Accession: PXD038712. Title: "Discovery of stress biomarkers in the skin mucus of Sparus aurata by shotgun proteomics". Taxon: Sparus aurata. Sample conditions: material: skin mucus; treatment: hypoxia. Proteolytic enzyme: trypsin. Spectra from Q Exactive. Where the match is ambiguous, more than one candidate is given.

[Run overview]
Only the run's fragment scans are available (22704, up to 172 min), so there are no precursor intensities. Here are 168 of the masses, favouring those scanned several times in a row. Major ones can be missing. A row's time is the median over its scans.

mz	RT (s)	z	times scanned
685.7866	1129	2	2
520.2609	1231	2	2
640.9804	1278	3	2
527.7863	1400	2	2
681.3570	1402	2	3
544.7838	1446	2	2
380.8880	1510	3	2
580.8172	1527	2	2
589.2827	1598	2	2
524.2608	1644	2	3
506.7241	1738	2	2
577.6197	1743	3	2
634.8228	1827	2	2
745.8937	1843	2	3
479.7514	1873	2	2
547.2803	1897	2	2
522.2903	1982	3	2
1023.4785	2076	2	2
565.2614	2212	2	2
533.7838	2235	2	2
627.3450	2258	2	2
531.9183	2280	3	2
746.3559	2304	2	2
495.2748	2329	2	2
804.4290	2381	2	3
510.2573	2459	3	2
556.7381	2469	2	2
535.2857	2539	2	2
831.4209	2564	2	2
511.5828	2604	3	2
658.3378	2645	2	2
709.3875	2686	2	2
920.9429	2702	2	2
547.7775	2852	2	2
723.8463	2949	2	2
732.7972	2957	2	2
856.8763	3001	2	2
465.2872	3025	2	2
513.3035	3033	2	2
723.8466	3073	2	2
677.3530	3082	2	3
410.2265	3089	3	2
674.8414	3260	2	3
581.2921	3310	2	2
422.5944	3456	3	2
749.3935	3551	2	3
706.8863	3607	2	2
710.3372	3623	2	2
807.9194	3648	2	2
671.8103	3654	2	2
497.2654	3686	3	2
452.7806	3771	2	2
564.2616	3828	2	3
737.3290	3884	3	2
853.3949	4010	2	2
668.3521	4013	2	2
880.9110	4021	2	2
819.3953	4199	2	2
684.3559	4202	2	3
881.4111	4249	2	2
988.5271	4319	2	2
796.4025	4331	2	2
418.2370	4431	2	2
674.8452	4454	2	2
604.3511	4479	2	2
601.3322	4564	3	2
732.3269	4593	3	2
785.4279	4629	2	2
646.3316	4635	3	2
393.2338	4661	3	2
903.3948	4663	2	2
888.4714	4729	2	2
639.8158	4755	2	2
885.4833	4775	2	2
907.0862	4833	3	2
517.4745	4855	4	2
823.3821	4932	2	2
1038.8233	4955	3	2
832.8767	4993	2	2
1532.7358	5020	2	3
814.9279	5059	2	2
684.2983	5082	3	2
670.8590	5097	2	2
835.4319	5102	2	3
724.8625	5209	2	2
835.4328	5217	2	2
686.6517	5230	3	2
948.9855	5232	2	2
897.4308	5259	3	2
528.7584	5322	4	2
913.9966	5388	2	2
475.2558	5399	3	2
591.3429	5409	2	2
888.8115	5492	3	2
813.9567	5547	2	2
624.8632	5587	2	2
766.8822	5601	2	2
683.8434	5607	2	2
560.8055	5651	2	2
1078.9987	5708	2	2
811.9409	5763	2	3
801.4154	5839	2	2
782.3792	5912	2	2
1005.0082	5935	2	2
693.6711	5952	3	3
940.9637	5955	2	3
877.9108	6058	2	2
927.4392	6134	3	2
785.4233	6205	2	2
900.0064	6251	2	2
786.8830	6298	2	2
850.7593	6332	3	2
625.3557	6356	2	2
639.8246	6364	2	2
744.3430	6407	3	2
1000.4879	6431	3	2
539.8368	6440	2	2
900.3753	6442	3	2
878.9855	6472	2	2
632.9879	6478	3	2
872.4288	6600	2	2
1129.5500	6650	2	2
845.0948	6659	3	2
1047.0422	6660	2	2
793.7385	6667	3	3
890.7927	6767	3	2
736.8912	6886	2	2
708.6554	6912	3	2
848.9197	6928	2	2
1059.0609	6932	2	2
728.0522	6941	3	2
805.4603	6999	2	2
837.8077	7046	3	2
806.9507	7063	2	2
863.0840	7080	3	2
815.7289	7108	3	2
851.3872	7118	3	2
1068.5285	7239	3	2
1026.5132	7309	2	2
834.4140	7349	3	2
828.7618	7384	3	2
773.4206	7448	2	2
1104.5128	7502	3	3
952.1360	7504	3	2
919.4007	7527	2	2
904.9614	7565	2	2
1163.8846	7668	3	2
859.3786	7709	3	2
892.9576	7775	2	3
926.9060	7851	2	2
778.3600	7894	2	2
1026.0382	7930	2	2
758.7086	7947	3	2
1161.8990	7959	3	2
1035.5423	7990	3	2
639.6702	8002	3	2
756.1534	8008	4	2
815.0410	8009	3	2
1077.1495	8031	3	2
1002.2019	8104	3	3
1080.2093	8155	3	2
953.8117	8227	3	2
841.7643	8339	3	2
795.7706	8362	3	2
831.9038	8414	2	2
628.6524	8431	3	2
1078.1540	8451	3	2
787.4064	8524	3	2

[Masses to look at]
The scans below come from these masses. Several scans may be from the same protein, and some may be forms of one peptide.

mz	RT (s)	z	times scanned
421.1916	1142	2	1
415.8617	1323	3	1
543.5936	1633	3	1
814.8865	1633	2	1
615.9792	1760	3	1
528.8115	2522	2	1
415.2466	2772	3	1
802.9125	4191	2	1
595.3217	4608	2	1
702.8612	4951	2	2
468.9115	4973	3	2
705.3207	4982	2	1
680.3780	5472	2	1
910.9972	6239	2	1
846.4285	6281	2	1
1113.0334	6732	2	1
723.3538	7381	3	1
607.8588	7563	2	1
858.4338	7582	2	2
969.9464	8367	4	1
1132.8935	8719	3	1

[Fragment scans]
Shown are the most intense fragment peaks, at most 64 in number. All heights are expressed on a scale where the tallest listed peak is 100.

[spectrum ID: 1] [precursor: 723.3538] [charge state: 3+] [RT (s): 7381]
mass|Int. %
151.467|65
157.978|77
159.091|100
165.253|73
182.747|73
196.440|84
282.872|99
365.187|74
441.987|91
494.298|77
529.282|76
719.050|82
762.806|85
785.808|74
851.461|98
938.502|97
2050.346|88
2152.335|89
Proposed peptides:
1. QIWTLEQSDESSGNVFSLK (low, 60%)
Explained peaks: {"494.298": "y4", "851.461": "y8", "938.502": "y9", "529.282": "b4", "159.091": "imm W"}

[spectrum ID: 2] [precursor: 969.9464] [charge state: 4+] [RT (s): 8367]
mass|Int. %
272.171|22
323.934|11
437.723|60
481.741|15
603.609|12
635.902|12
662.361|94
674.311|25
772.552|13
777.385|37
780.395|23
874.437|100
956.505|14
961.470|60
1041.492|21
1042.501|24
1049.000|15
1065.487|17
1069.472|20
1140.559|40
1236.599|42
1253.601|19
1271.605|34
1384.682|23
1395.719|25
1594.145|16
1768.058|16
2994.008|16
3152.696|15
Proposed peptides:
1. EISELAHNFVMINLEDEEEPKDDAFSPDGGYIPR (high, 90%)
Explained peaks: {"272.171": "y2", "662.361": "y6", "777.385": "y7", "874.437": "y8", "437.723": "y8 2+", "961.470": "y9", "780.395": "b7", "1041.492": "b9", "1140.559": "b10", "1271.605": "b11", "1384.682": "b12", "1253.601": "b11-H2O", "674.311": "internal-PKDDAF", "1042.501": "b9 M+1"}

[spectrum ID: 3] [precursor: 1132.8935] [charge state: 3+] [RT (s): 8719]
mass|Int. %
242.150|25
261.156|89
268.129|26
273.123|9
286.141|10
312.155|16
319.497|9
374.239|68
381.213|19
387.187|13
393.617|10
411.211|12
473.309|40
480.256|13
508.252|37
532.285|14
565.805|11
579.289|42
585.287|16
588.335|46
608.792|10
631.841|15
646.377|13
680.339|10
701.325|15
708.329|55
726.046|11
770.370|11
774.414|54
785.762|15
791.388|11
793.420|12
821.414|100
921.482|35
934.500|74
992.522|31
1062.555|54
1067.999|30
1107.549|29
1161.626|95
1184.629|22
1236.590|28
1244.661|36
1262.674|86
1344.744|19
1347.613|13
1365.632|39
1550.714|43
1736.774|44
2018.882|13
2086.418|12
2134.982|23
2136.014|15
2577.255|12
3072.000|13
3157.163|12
Proposed peptides:
1. GAEHLAELLQVTPTSLGEGQEEDAFWDVLGGK (very high, 99%)
Explained peaks: {"261.156": "y3", "374.239": "y4", "473.309": "y5", "588.335": "y6", "774.414": "y7", "921.482": "y8", "992.522": "y9", "1107.549": "y10", "1236.590": "y11", "1365.632": "y12", "1550.714": "y14", "1736.774": "y16", "2134.982": "y20", "1067.999": "y20 2+", "508.252": "b5", "579.289": "b6", "708.329": "b7", "821.414": "b8", "411.211": "b8 2+", "934.500": "b9", "1062.555": "b10", "1161.626": "b11", "1262.674": "b12", "631.841": "b12 2+", "1347.613": "y12-H2O", "1244.661": "b12-H2O", "480.256": "a5", "680.339": "a7", "793.420": "a8", "242.150": "internal-LQ", "268.129": "internal-PTS-H2O", "286.141": "internal-PTS", "387.187": "internal-TPTS", "585.287": "internal-PTSLGE"}

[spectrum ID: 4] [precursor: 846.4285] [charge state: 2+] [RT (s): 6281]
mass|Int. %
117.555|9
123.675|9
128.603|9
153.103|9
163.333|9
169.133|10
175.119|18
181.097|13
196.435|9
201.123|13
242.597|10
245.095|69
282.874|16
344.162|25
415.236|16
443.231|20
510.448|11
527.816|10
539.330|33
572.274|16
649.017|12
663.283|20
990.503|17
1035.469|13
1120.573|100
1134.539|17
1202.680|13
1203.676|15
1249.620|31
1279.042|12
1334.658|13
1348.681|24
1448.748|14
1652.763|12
Proposed peptides:
1. PM(+15.99)VVEPFSSYPPLGR (high, 85%)
2. P(+15.99)MVVEPFSSYPPLGR (very low, 5%)
Explained peaks for the first candidate: {"175.119": "y1", "539.330": "y5", "1120.573": "y10", "1249.620": "y11", "1348.681": "y12", "245.095": "b2", "344.162": "b3", "443.231": "b4", "572.274": "b5", "181.097": "b2-CH4SO", "415.236": "a4"}

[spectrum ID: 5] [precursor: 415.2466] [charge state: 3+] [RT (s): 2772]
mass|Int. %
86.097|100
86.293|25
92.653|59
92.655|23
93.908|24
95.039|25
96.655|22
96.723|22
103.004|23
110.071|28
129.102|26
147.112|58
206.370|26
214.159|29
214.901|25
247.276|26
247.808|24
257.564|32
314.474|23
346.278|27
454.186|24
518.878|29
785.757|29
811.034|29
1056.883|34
Proposed peptides: no reliable match

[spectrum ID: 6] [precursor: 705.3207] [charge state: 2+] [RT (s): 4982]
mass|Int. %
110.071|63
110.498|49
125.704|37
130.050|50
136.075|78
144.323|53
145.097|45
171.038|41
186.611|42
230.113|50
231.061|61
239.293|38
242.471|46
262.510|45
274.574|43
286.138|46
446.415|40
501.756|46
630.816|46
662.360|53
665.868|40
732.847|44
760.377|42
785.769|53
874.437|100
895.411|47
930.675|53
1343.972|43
Proposed peptides:
1. DDAFSPDGGYIPR (high, 90%)
Explained peaks: {"662.360": "y6", "874.437": "y8", "231.061": "b2", "760.377": "y7-NH3", "136.075": "imm Y"}

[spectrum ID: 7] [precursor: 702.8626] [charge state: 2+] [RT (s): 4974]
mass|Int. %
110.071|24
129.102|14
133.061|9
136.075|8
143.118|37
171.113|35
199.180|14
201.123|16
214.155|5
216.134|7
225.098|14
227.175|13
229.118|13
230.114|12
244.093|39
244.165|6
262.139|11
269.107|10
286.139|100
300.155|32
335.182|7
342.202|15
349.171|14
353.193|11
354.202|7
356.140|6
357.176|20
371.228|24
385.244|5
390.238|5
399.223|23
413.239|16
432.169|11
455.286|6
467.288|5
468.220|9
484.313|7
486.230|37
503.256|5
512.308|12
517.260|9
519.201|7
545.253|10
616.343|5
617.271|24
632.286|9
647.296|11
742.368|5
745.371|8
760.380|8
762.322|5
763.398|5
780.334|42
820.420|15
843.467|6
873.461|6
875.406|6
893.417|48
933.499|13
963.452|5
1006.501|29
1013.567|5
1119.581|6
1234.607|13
Proposed peptides:
1. VADLLLYMHSKD (very high, 99%)
Explained peaks: {"262.139": "y2", "349.171": "y3", "486.230": "y4", "617.271": "y5", "780.334": "y6", "893.417": "y7", "1006.501": "y8", "1119.581": "y9", "1234.607": "y10", "171.113": "b2", "286.139": "b3", "399.223": "b4", "512.308": "b5", "468.220": "y4-H2O", "762.322": "y6-H2O", "875.406": "y7-H2O", "143.118": "a2", "371.228": "a4", "484.313": "a5", "199.180": "internal-LL-CO", "201.123": "internal-DL-CO", "216.134": "internal-SK", "225.098": "internal-HS", "227.175": "internal-LL", "229.118": "internal-DL", "269.107": "internal-MH", "300.155": "internal-ADL", "335.182": "internal-HSK-H2O", "342.202": "internal-DLL", "353.193": "internal-HSK", "356.140": "internal-MHS", "390.238": "internal-LLY", "413.239": "internal-ADLL", "432.169": "internal-YMH", "455.286": "internal-DLLL", "519.201": "internal-YMHS", "545.253": "internal-LYMH", "110.071": "imm H", "136.075": "imm Y"}

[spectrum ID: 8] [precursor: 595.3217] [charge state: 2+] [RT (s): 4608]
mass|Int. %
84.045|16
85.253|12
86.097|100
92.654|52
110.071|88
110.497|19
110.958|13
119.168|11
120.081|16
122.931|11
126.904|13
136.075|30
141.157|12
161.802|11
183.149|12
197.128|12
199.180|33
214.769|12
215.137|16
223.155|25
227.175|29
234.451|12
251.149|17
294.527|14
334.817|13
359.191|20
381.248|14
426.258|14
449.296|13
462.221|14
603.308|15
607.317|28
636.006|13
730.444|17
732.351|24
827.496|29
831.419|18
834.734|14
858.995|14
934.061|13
Proposed peptides:
1. LLMVEGELER isolated at M+1 (moderate, 80%)
Explained peaks: {"603.308": "y5", "732.351": "y6", "831.419": "y7", "227.175": "b2", "199.180": "a2", "84.045": "imm E-H2O", "86.097": "imm L/I"}

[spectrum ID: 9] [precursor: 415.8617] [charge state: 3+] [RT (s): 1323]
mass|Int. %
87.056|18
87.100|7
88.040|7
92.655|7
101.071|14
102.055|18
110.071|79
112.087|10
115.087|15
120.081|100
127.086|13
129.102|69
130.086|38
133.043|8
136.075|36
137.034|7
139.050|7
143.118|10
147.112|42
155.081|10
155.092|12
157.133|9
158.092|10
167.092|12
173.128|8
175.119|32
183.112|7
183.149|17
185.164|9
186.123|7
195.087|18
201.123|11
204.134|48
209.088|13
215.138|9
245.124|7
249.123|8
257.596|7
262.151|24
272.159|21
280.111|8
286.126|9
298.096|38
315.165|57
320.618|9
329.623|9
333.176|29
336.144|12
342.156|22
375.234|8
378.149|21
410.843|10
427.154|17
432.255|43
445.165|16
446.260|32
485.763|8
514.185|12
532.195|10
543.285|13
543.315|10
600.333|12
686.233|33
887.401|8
Proposed peptides:
1. HC(+57.02)FSNGPIEGK (very high, 99%)
Explained peaks: {"147.112": "y1", "204.134": "y2", "333.176": "y3", "167.092": "y3 2+", "446.260": "y4", "543.315": "y5", "272.159": "y5 2+", "600.333": "y6", "298.096": "b2", "445.165": "b3", "532.195": "b4", "129.102": "y1-H2O", "130.086": "y1-NH3", "186.123": "y2-H2O", "315.165": "y3-H2O", "427.154": "b3-H2O", "514.185": "b4-H2O", "257.596": "b4-H2O 2+", "686.233": "b6-NH3", "127.086": "internal-GP-CO", "155.081": "internal-GP", "87.056": "imm N", "102.055": "imm E", "110.071": "imm H", "120.081": "imm F", "133.043": "imm C(cam)"}

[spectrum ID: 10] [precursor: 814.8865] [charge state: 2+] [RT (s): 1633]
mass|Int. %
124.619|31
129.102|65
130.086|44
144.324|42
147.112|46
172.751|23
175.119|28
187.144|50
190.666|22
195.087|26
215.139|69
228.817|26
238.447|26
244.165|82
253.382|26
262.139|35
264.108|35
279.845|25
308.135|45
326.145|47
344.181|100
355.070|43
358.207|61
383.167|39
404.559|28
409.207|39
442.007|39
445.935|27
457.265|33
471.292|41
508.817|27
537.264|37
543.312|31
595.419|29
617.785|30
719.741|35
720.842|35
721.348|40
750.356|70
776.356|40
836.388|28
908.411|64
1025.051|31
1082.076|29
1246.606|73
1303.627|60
Proposed peptides:
1. TSHGPQIDQQQFDK (very high, 99%)
Explained peaks: {"147.112": "y1", "262.139": "y2", "409.207": "y3", "537.264": "y4", "908.411": "y7", "1246.606": "y10", "1303.627": "y11", "720.842": "y12 2+", "326.145": "b3", "383.167": "b4", "836.388": "b8", "129.102": "y1-H2O", "130.086": "y1-NH3", "776.356": "y6-NH3", "308.135": "b3-H2O", "721.348": "y12 2+ M+1"}

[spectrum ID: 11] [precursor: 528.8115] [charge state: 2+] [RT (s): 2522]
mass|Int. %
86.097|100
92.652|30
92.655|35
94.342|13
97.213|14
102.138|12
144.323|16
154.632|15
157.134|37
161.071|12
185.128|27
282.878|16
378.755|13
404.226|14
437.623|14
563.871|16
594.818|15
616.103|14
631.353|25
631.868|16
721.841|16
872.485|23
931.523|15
Proposed peptides:
1. AILQNIQTR (high, 90%)
Explained peaks: {"404.226": "y3", "631.353": "y5", "872.485": "y7", "185.128": "b2", "157.134": "a2", "86.097": "imm L/I"}

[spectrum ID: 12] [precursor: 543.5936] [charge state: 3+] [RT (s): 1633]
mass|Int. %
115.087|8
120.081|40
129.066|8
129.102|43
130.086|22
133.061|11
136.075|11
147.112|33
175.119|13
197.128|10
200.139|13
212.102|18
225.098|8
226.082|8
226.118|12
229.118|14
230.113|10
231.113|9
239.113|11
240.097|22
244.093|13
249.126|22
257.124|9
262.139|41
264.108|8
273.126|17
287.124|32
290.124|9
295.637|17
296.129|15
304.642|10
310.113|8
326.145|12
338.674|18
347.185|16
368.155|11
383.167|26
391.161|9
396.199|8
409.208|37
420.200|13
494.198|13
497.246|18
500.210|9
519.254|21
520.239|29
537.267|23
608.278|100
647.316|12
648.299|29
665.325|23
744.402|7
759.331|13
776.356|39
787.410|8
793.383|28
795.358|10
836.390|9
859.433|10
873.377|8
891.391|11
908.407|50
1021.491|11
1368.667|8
Same neutral mass as scan 10, in a different charge state and at about the same time. The peaks in common include scan 10's b3, b4, b8, y1, y2, y3, y4 and y7.
Proposed peptides:
1. TSHGPQIDQQQFDK (very high, 99%)
Explained peaks: {"147.112": "y1", "262.139": "y2", "409.208": "y3", "537.267": "y4", "665.325": "y5", "793.383": "y6", "908.407": "y7", "1021.491": "y8", "326.145": "b3", "383.167": "b4", "608.278": "b6", "304.642": "b6 2+", "836.390": "b8", "129.102": "y1-H2O", "130.086": "y1-NH3", "519.254": "y4-H2O", "520.239": "y4-NH3", "647.316": "y5-H2O", "648.299": "y5-NH3", "776.356": "y6-NH3", "891.391": "y7-NH3", "295.637": "b6-H2O 2+", "296.129": "b6-NH3 2+", "225.098": "internal-SH", "226.118": "internal-PQ", "229.118": "internal-ID", "244.093": "internal-DQ", "257.124": "internal-QQ", "391.161": "internal-QFD", "420.200": "internal-HGPQ", "500.210": "internal-DQQQ", "120.081": "imm F"}

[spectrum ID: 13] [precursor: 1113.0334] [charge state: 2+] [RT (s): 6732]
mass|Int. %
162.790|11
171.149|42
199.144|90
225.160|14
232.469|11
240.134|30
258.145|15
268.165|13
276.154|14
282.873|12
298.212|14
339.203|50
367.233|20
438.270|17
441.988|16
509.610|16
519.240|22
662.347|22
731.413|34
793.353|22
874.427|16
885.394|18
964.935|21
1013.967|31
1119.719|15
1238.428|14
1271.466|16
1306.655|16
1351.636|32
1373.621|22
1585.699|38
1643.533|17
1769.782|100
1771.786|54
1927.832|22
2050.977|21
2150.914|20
Proposed peptides:
1. VVVSAPSPDAPMFVMGVNEEK with a sodium ion in place of a proton (+21.982 Da) (unlocalised) (low, 40%)
Explained peaks: {"276.154": "y2", "519.240": "y4", "1351.636": "y12", "1585.699": "y14", "793.353": "y14 2+", "1769.782": "y16", "885.394": "y16 2+", "1013.967": "y19 2+", "199.144": "b2", "298.212": "b3", "874.427": "b9", "258.145": "y2-H2O", "367.233": "b4-H2O", "438.270": "b5-H2O", "171.149": "a2"}

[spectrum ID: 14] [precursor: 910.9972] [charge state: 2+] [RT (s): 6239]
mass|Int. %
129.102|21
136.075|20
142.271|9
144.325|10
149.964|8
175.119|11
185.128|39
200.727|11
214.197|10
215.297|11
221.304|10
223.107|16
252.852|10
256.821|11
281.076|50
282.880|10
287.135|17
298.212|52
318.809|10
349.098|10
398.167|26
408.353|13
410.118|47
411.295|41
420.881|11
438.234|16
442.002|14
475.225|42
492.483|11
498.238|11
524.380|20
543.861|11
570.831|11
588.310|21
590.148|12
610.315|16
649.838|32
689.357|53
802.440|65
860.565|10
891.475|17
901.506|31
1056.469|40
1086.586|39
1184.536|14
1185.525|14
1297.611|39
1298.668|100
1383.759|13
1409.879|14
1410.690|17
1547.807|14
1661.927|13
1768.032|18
Proposed peptides:
1. LLAILQHSTQVEPSER (high, 85%)
Explained peaks: {"175.119": "y1", "1297.611": "y11", "1410.690": "y12", "298.212": "b3", "411.295": "b4", "524.380": "b5", "287.135": "y2-NH3"}

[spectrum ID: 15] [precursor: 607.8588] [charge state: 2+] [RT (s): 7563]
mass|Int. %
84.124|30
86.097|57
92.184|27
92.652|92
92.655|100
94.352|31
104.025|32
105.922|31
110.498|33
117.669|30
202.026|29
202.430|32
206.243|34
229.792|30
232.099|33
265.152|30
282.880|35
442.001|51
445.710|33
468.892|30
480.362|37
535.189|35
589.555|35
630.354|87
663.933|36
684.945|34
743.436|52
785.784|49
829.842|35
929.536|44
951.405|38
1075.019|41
Proposed peptides:
1. ATLSVLGDILGR (high, 90%)
Explained peaks: {"630.354": "y6", "743.436": "y7", "929.536": "y9", "86.097": "imm L/I"}

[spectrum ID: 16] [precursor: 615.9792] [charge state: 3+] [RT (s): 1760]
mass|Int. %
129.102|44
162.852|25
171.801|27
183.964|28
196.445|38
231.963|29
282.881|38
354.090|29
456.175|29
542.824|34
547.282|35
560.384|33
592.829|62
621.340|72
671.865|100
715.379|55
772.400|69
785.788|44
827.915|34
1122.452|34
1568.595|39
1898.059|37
Proposed peptides:
1. SSQNSTGPPAASRPVFSR (high, 90%)
Explained peaks: {"592.829": "y11 2+", "621.340": "y12 2+", "671.865": "y13 2+", "715.379": "y14 2+", "772.400": "y15 2+", "827.915": "y16-NH3 2+"}

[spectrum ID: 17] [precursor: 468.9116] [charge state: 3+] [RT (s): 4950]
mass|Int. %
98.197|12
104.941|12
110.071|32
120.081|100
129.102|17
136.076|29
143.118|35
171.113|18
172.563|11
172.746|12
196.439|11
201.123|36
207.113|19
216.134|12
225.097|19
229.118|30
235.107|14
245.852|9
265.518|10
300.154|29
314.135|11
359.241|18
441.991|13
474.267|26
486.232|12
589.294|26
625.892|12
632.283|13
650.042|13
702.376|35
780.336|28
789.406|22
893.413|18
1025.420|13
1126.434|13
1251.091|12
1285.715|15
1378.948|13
The same neutral mass as scan 7, at another charge and at about the same time. Shared peaks include scan 7's b2, y4, y6 and y7.
Proposed peptides:
1. VADLLLYMHSKD (high, 90%)
Explained peaks: {"486.232": "y4", "780.336": "y6", "893.413": "y7", "171.113": "b2", "235.107": "y4-NH3 2+", "143.118": "a2", "300.154": "internal-ADL", "110.071": "imm H", "136.076": "imm Y"}

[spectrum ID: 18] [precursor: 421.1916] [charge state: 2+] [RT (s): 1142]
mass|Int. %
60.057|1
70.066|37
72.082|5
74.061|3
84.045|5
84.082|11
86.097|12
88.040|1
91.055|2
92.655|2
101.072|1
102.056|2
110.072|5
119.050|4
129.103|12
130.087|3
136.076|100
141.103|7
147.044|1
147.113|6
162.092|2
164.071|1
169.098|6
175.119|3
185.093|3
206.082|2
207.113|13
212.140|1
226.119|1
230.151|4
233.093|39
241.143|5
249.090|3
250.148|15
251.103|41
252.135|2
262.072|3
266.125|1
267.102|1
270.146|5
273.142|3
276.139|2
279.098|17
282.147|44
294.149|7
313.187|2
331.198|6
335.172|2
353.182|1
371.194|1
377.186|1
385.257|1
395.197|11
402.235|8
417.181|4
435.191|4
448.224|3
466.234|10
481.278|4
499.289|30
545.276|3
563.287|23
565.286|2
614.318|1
Proposed peptides:
1. YDPATM(+15.99)K (very high, 99%)
Explained peaks: {"147.113": "y1", "294.149": "y2", "395.197": "y3", "466.234": "y4", "563.287": "y5", "282.147": "y5 2+", "279.098": "b2", "129.103": "y1-H2O", "130.087": "y1-NH3", "230.151": "y2-CH4SO", "276.139": "y2-H2O", "331.198": "y3-CH4SO", "377.186": "y3-H2O", "402.235": "y4-CH4SO", "448.224": "y4-H2O", "499.289": "y5-CH4SO", "545.276": "y5-H2O", "250.148": "y5-CH4SO 2+", "273.142": "y5-H2O 2+", "614.318": "y6-CH4SO", "251.103": "a2", "141.103": "internal-PA-CO", "169.098": "internal-PA", "249.090": "internal-TM(+15.99)", "252.135": "internal-PAT-H2O", "270.146": "internal-PAT", "417.181": "internal-PATM(+15.99)", "70.066": "imm P", "74.061": "imm T", "84.082": "imm K-NH3", "88.040": "imm D", "136.076": "imm Y"}

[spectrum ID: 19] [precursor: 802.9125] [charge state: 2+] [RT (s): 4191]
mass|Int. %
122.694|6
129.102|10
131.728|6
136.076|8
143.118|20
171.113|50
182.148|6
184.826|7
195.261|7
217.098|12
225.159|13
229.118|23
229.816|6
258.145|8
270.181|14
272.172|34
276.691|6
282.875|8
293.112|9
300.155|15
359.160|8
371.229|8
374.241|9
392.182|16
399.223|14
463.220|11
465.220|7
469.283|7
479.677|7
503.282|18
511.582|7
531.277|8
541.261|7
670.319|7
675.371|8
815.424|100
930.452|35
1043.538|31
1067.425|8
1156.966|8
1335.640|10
Proposed peptides:
1. VAVEYLDPSQEVQK (very high, 99%)
Explained peaks: {"374.241": "y3", "503.282": "y4", "815.424": "y7", "930.452": "y8", "1043.538": "y9", "1335.640": "y11", "171.113": "b2", "270.181": "b3", "399.223": "b4", "675.371": "b6", "129.102": "y1-H2O", "258.145": "y2-NH3", "143.118": "a2", "371.229": "a4", "229.118": "internal-VE", "293.112": "internal-EY", "300.155": "internal-AVE", "392.182": "internal-VEY", "463.220": "internal-AVEY", "541.261": "internal-PSQEV", "136.076": "imm Y"}

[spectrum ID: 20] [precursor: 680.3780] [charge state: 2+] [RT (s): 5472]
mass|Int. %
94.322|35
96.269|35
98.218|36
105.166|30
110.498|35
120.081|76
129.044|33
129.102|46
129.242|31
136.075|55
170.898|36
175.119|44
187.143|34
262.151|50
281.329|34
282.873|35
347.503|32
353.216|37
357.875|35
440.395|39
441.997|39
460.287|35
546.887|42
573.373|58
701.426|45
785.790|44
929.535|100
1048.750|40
Proposed peptides:
1. LSTEDLQLVVSR (very high, 99%)
Explained peaks: {"175.119": "y1", "262.151": "y2", "460.287": "y4", "573.373": "y5", "701.426": "y6", "929.535": "y8"}

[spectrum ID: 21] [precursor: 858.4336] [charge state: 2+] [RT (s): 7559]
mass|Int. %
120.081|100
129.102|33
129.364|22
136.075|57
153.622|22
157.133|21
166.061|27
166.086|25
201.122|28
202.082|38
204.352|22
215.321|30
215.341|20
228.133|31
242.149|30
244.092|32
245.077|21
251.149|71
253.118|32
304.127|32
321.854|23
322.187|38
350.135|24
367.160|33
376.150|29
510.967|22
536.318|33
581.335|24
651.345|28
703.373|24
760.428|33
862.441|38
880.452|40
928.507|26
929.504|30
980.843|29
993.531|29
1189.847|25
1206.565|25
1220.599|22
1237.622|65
Proposed peptides:
1. IHATLDQTLQDLNSF (very high, 99%)
Explained peaks: {"166.086": "y1", "253.118": "y2", "367.160": "y3", "251.149": "b2", "322.187": "b3", "536.318": "b5", "651.345": "b6", "880.452": "b8", "993.531": "b9", "350.135": "y3-NH3", "862.441": "b8-H2O", "120.081": "imm F"}

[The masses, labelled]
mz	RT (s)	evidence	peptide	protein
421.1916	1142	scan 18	YDPATM(+15.99)K	GAPDHS
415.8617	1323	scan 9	HC(+57.02)FSNGPIEGK	Cytosolic phospholipase A2 gamma-like (A0A671V3Z8)
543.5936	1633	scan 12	TSHGPQIDQQQFDK	ALDH1A3
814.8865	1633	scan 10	TSHGPQIDQQQFDK	ALDH1A3
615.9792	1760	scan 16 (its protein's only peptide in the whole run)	SSQNSTGPPAASRPVFSR	pitpnc1b (rests on one peptide)
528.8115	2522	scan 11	AILQNIQTR	IPO7
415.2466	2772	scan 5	unknown	-
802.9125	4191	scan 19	VAVEYLDPSQEVQK	BUB3
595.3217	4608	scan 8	LLMVEGELER isolated at M+1 (uncertain)	Tropomyosin alpha-3 chain-like (A0A671UX99), if the peptide is right
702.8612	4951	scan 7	VADLLLYMHSKD	GAPDHS
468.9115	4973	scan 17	VADLLLYMHSKD	GAPDHS
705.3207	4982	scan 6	DDAFSPDGGYIPR	TXNDC12
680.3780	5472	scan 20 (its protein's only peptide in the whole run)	LSTEDLQLVVSR	DFFA (rests on one peptide)
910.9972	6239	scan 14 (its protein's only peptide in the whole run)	LLAILQHSTQVEPSER	a variant or close relative of CUL7 (rests on one peptide)
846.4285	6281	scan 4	PM(+15.99)VVEPFSSYPPLGR (site uncertain)	Elongation factor 1-alpha (A0A671YVJ2)
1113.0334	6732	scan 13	VVVSAPSPDAPMFVMGVNEEK with a sodium ion in place of a proton (+21.982 Da); the site is not settled (only a guess)	GAPDHS, if the peptide is right
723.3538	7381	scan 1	QIWTLEQSDESSGNVFSLK (uncertain)	FSCN1, if the peptide is right
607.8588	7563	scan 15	ATLSVLGDILGR	Uncharacterized protein (A0A671UC62)
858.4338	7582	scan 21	IHATLDQTLQDLNSF	Tropomyosin alpha-3 chain-like (A0A671UX99)
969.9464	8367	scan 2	EISELAHNFVMINLEDEEEPKDDAFSPDGGYIPR	TXNDC12
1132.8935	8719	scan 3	GAEHLAELLQVTPTSLGEGQEEDAFWDVLGGK	GSN

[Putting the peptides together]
- Scans 2 and 6: 2 peptides of Thioredoxin domain-containing protein 12 (TXNDC12, A0A671VC81). These scans cover residues 82-115 of its 173 residues.
- Scans 7, 17 and 18: 2 peptides of Glyceraldehyde-3-phosphate dehydrogenase (GAPDHS, A0A671WFH9). These scans cover residues 139-145 and 324-335 of its 335 residues. Scan 13 may belong here too.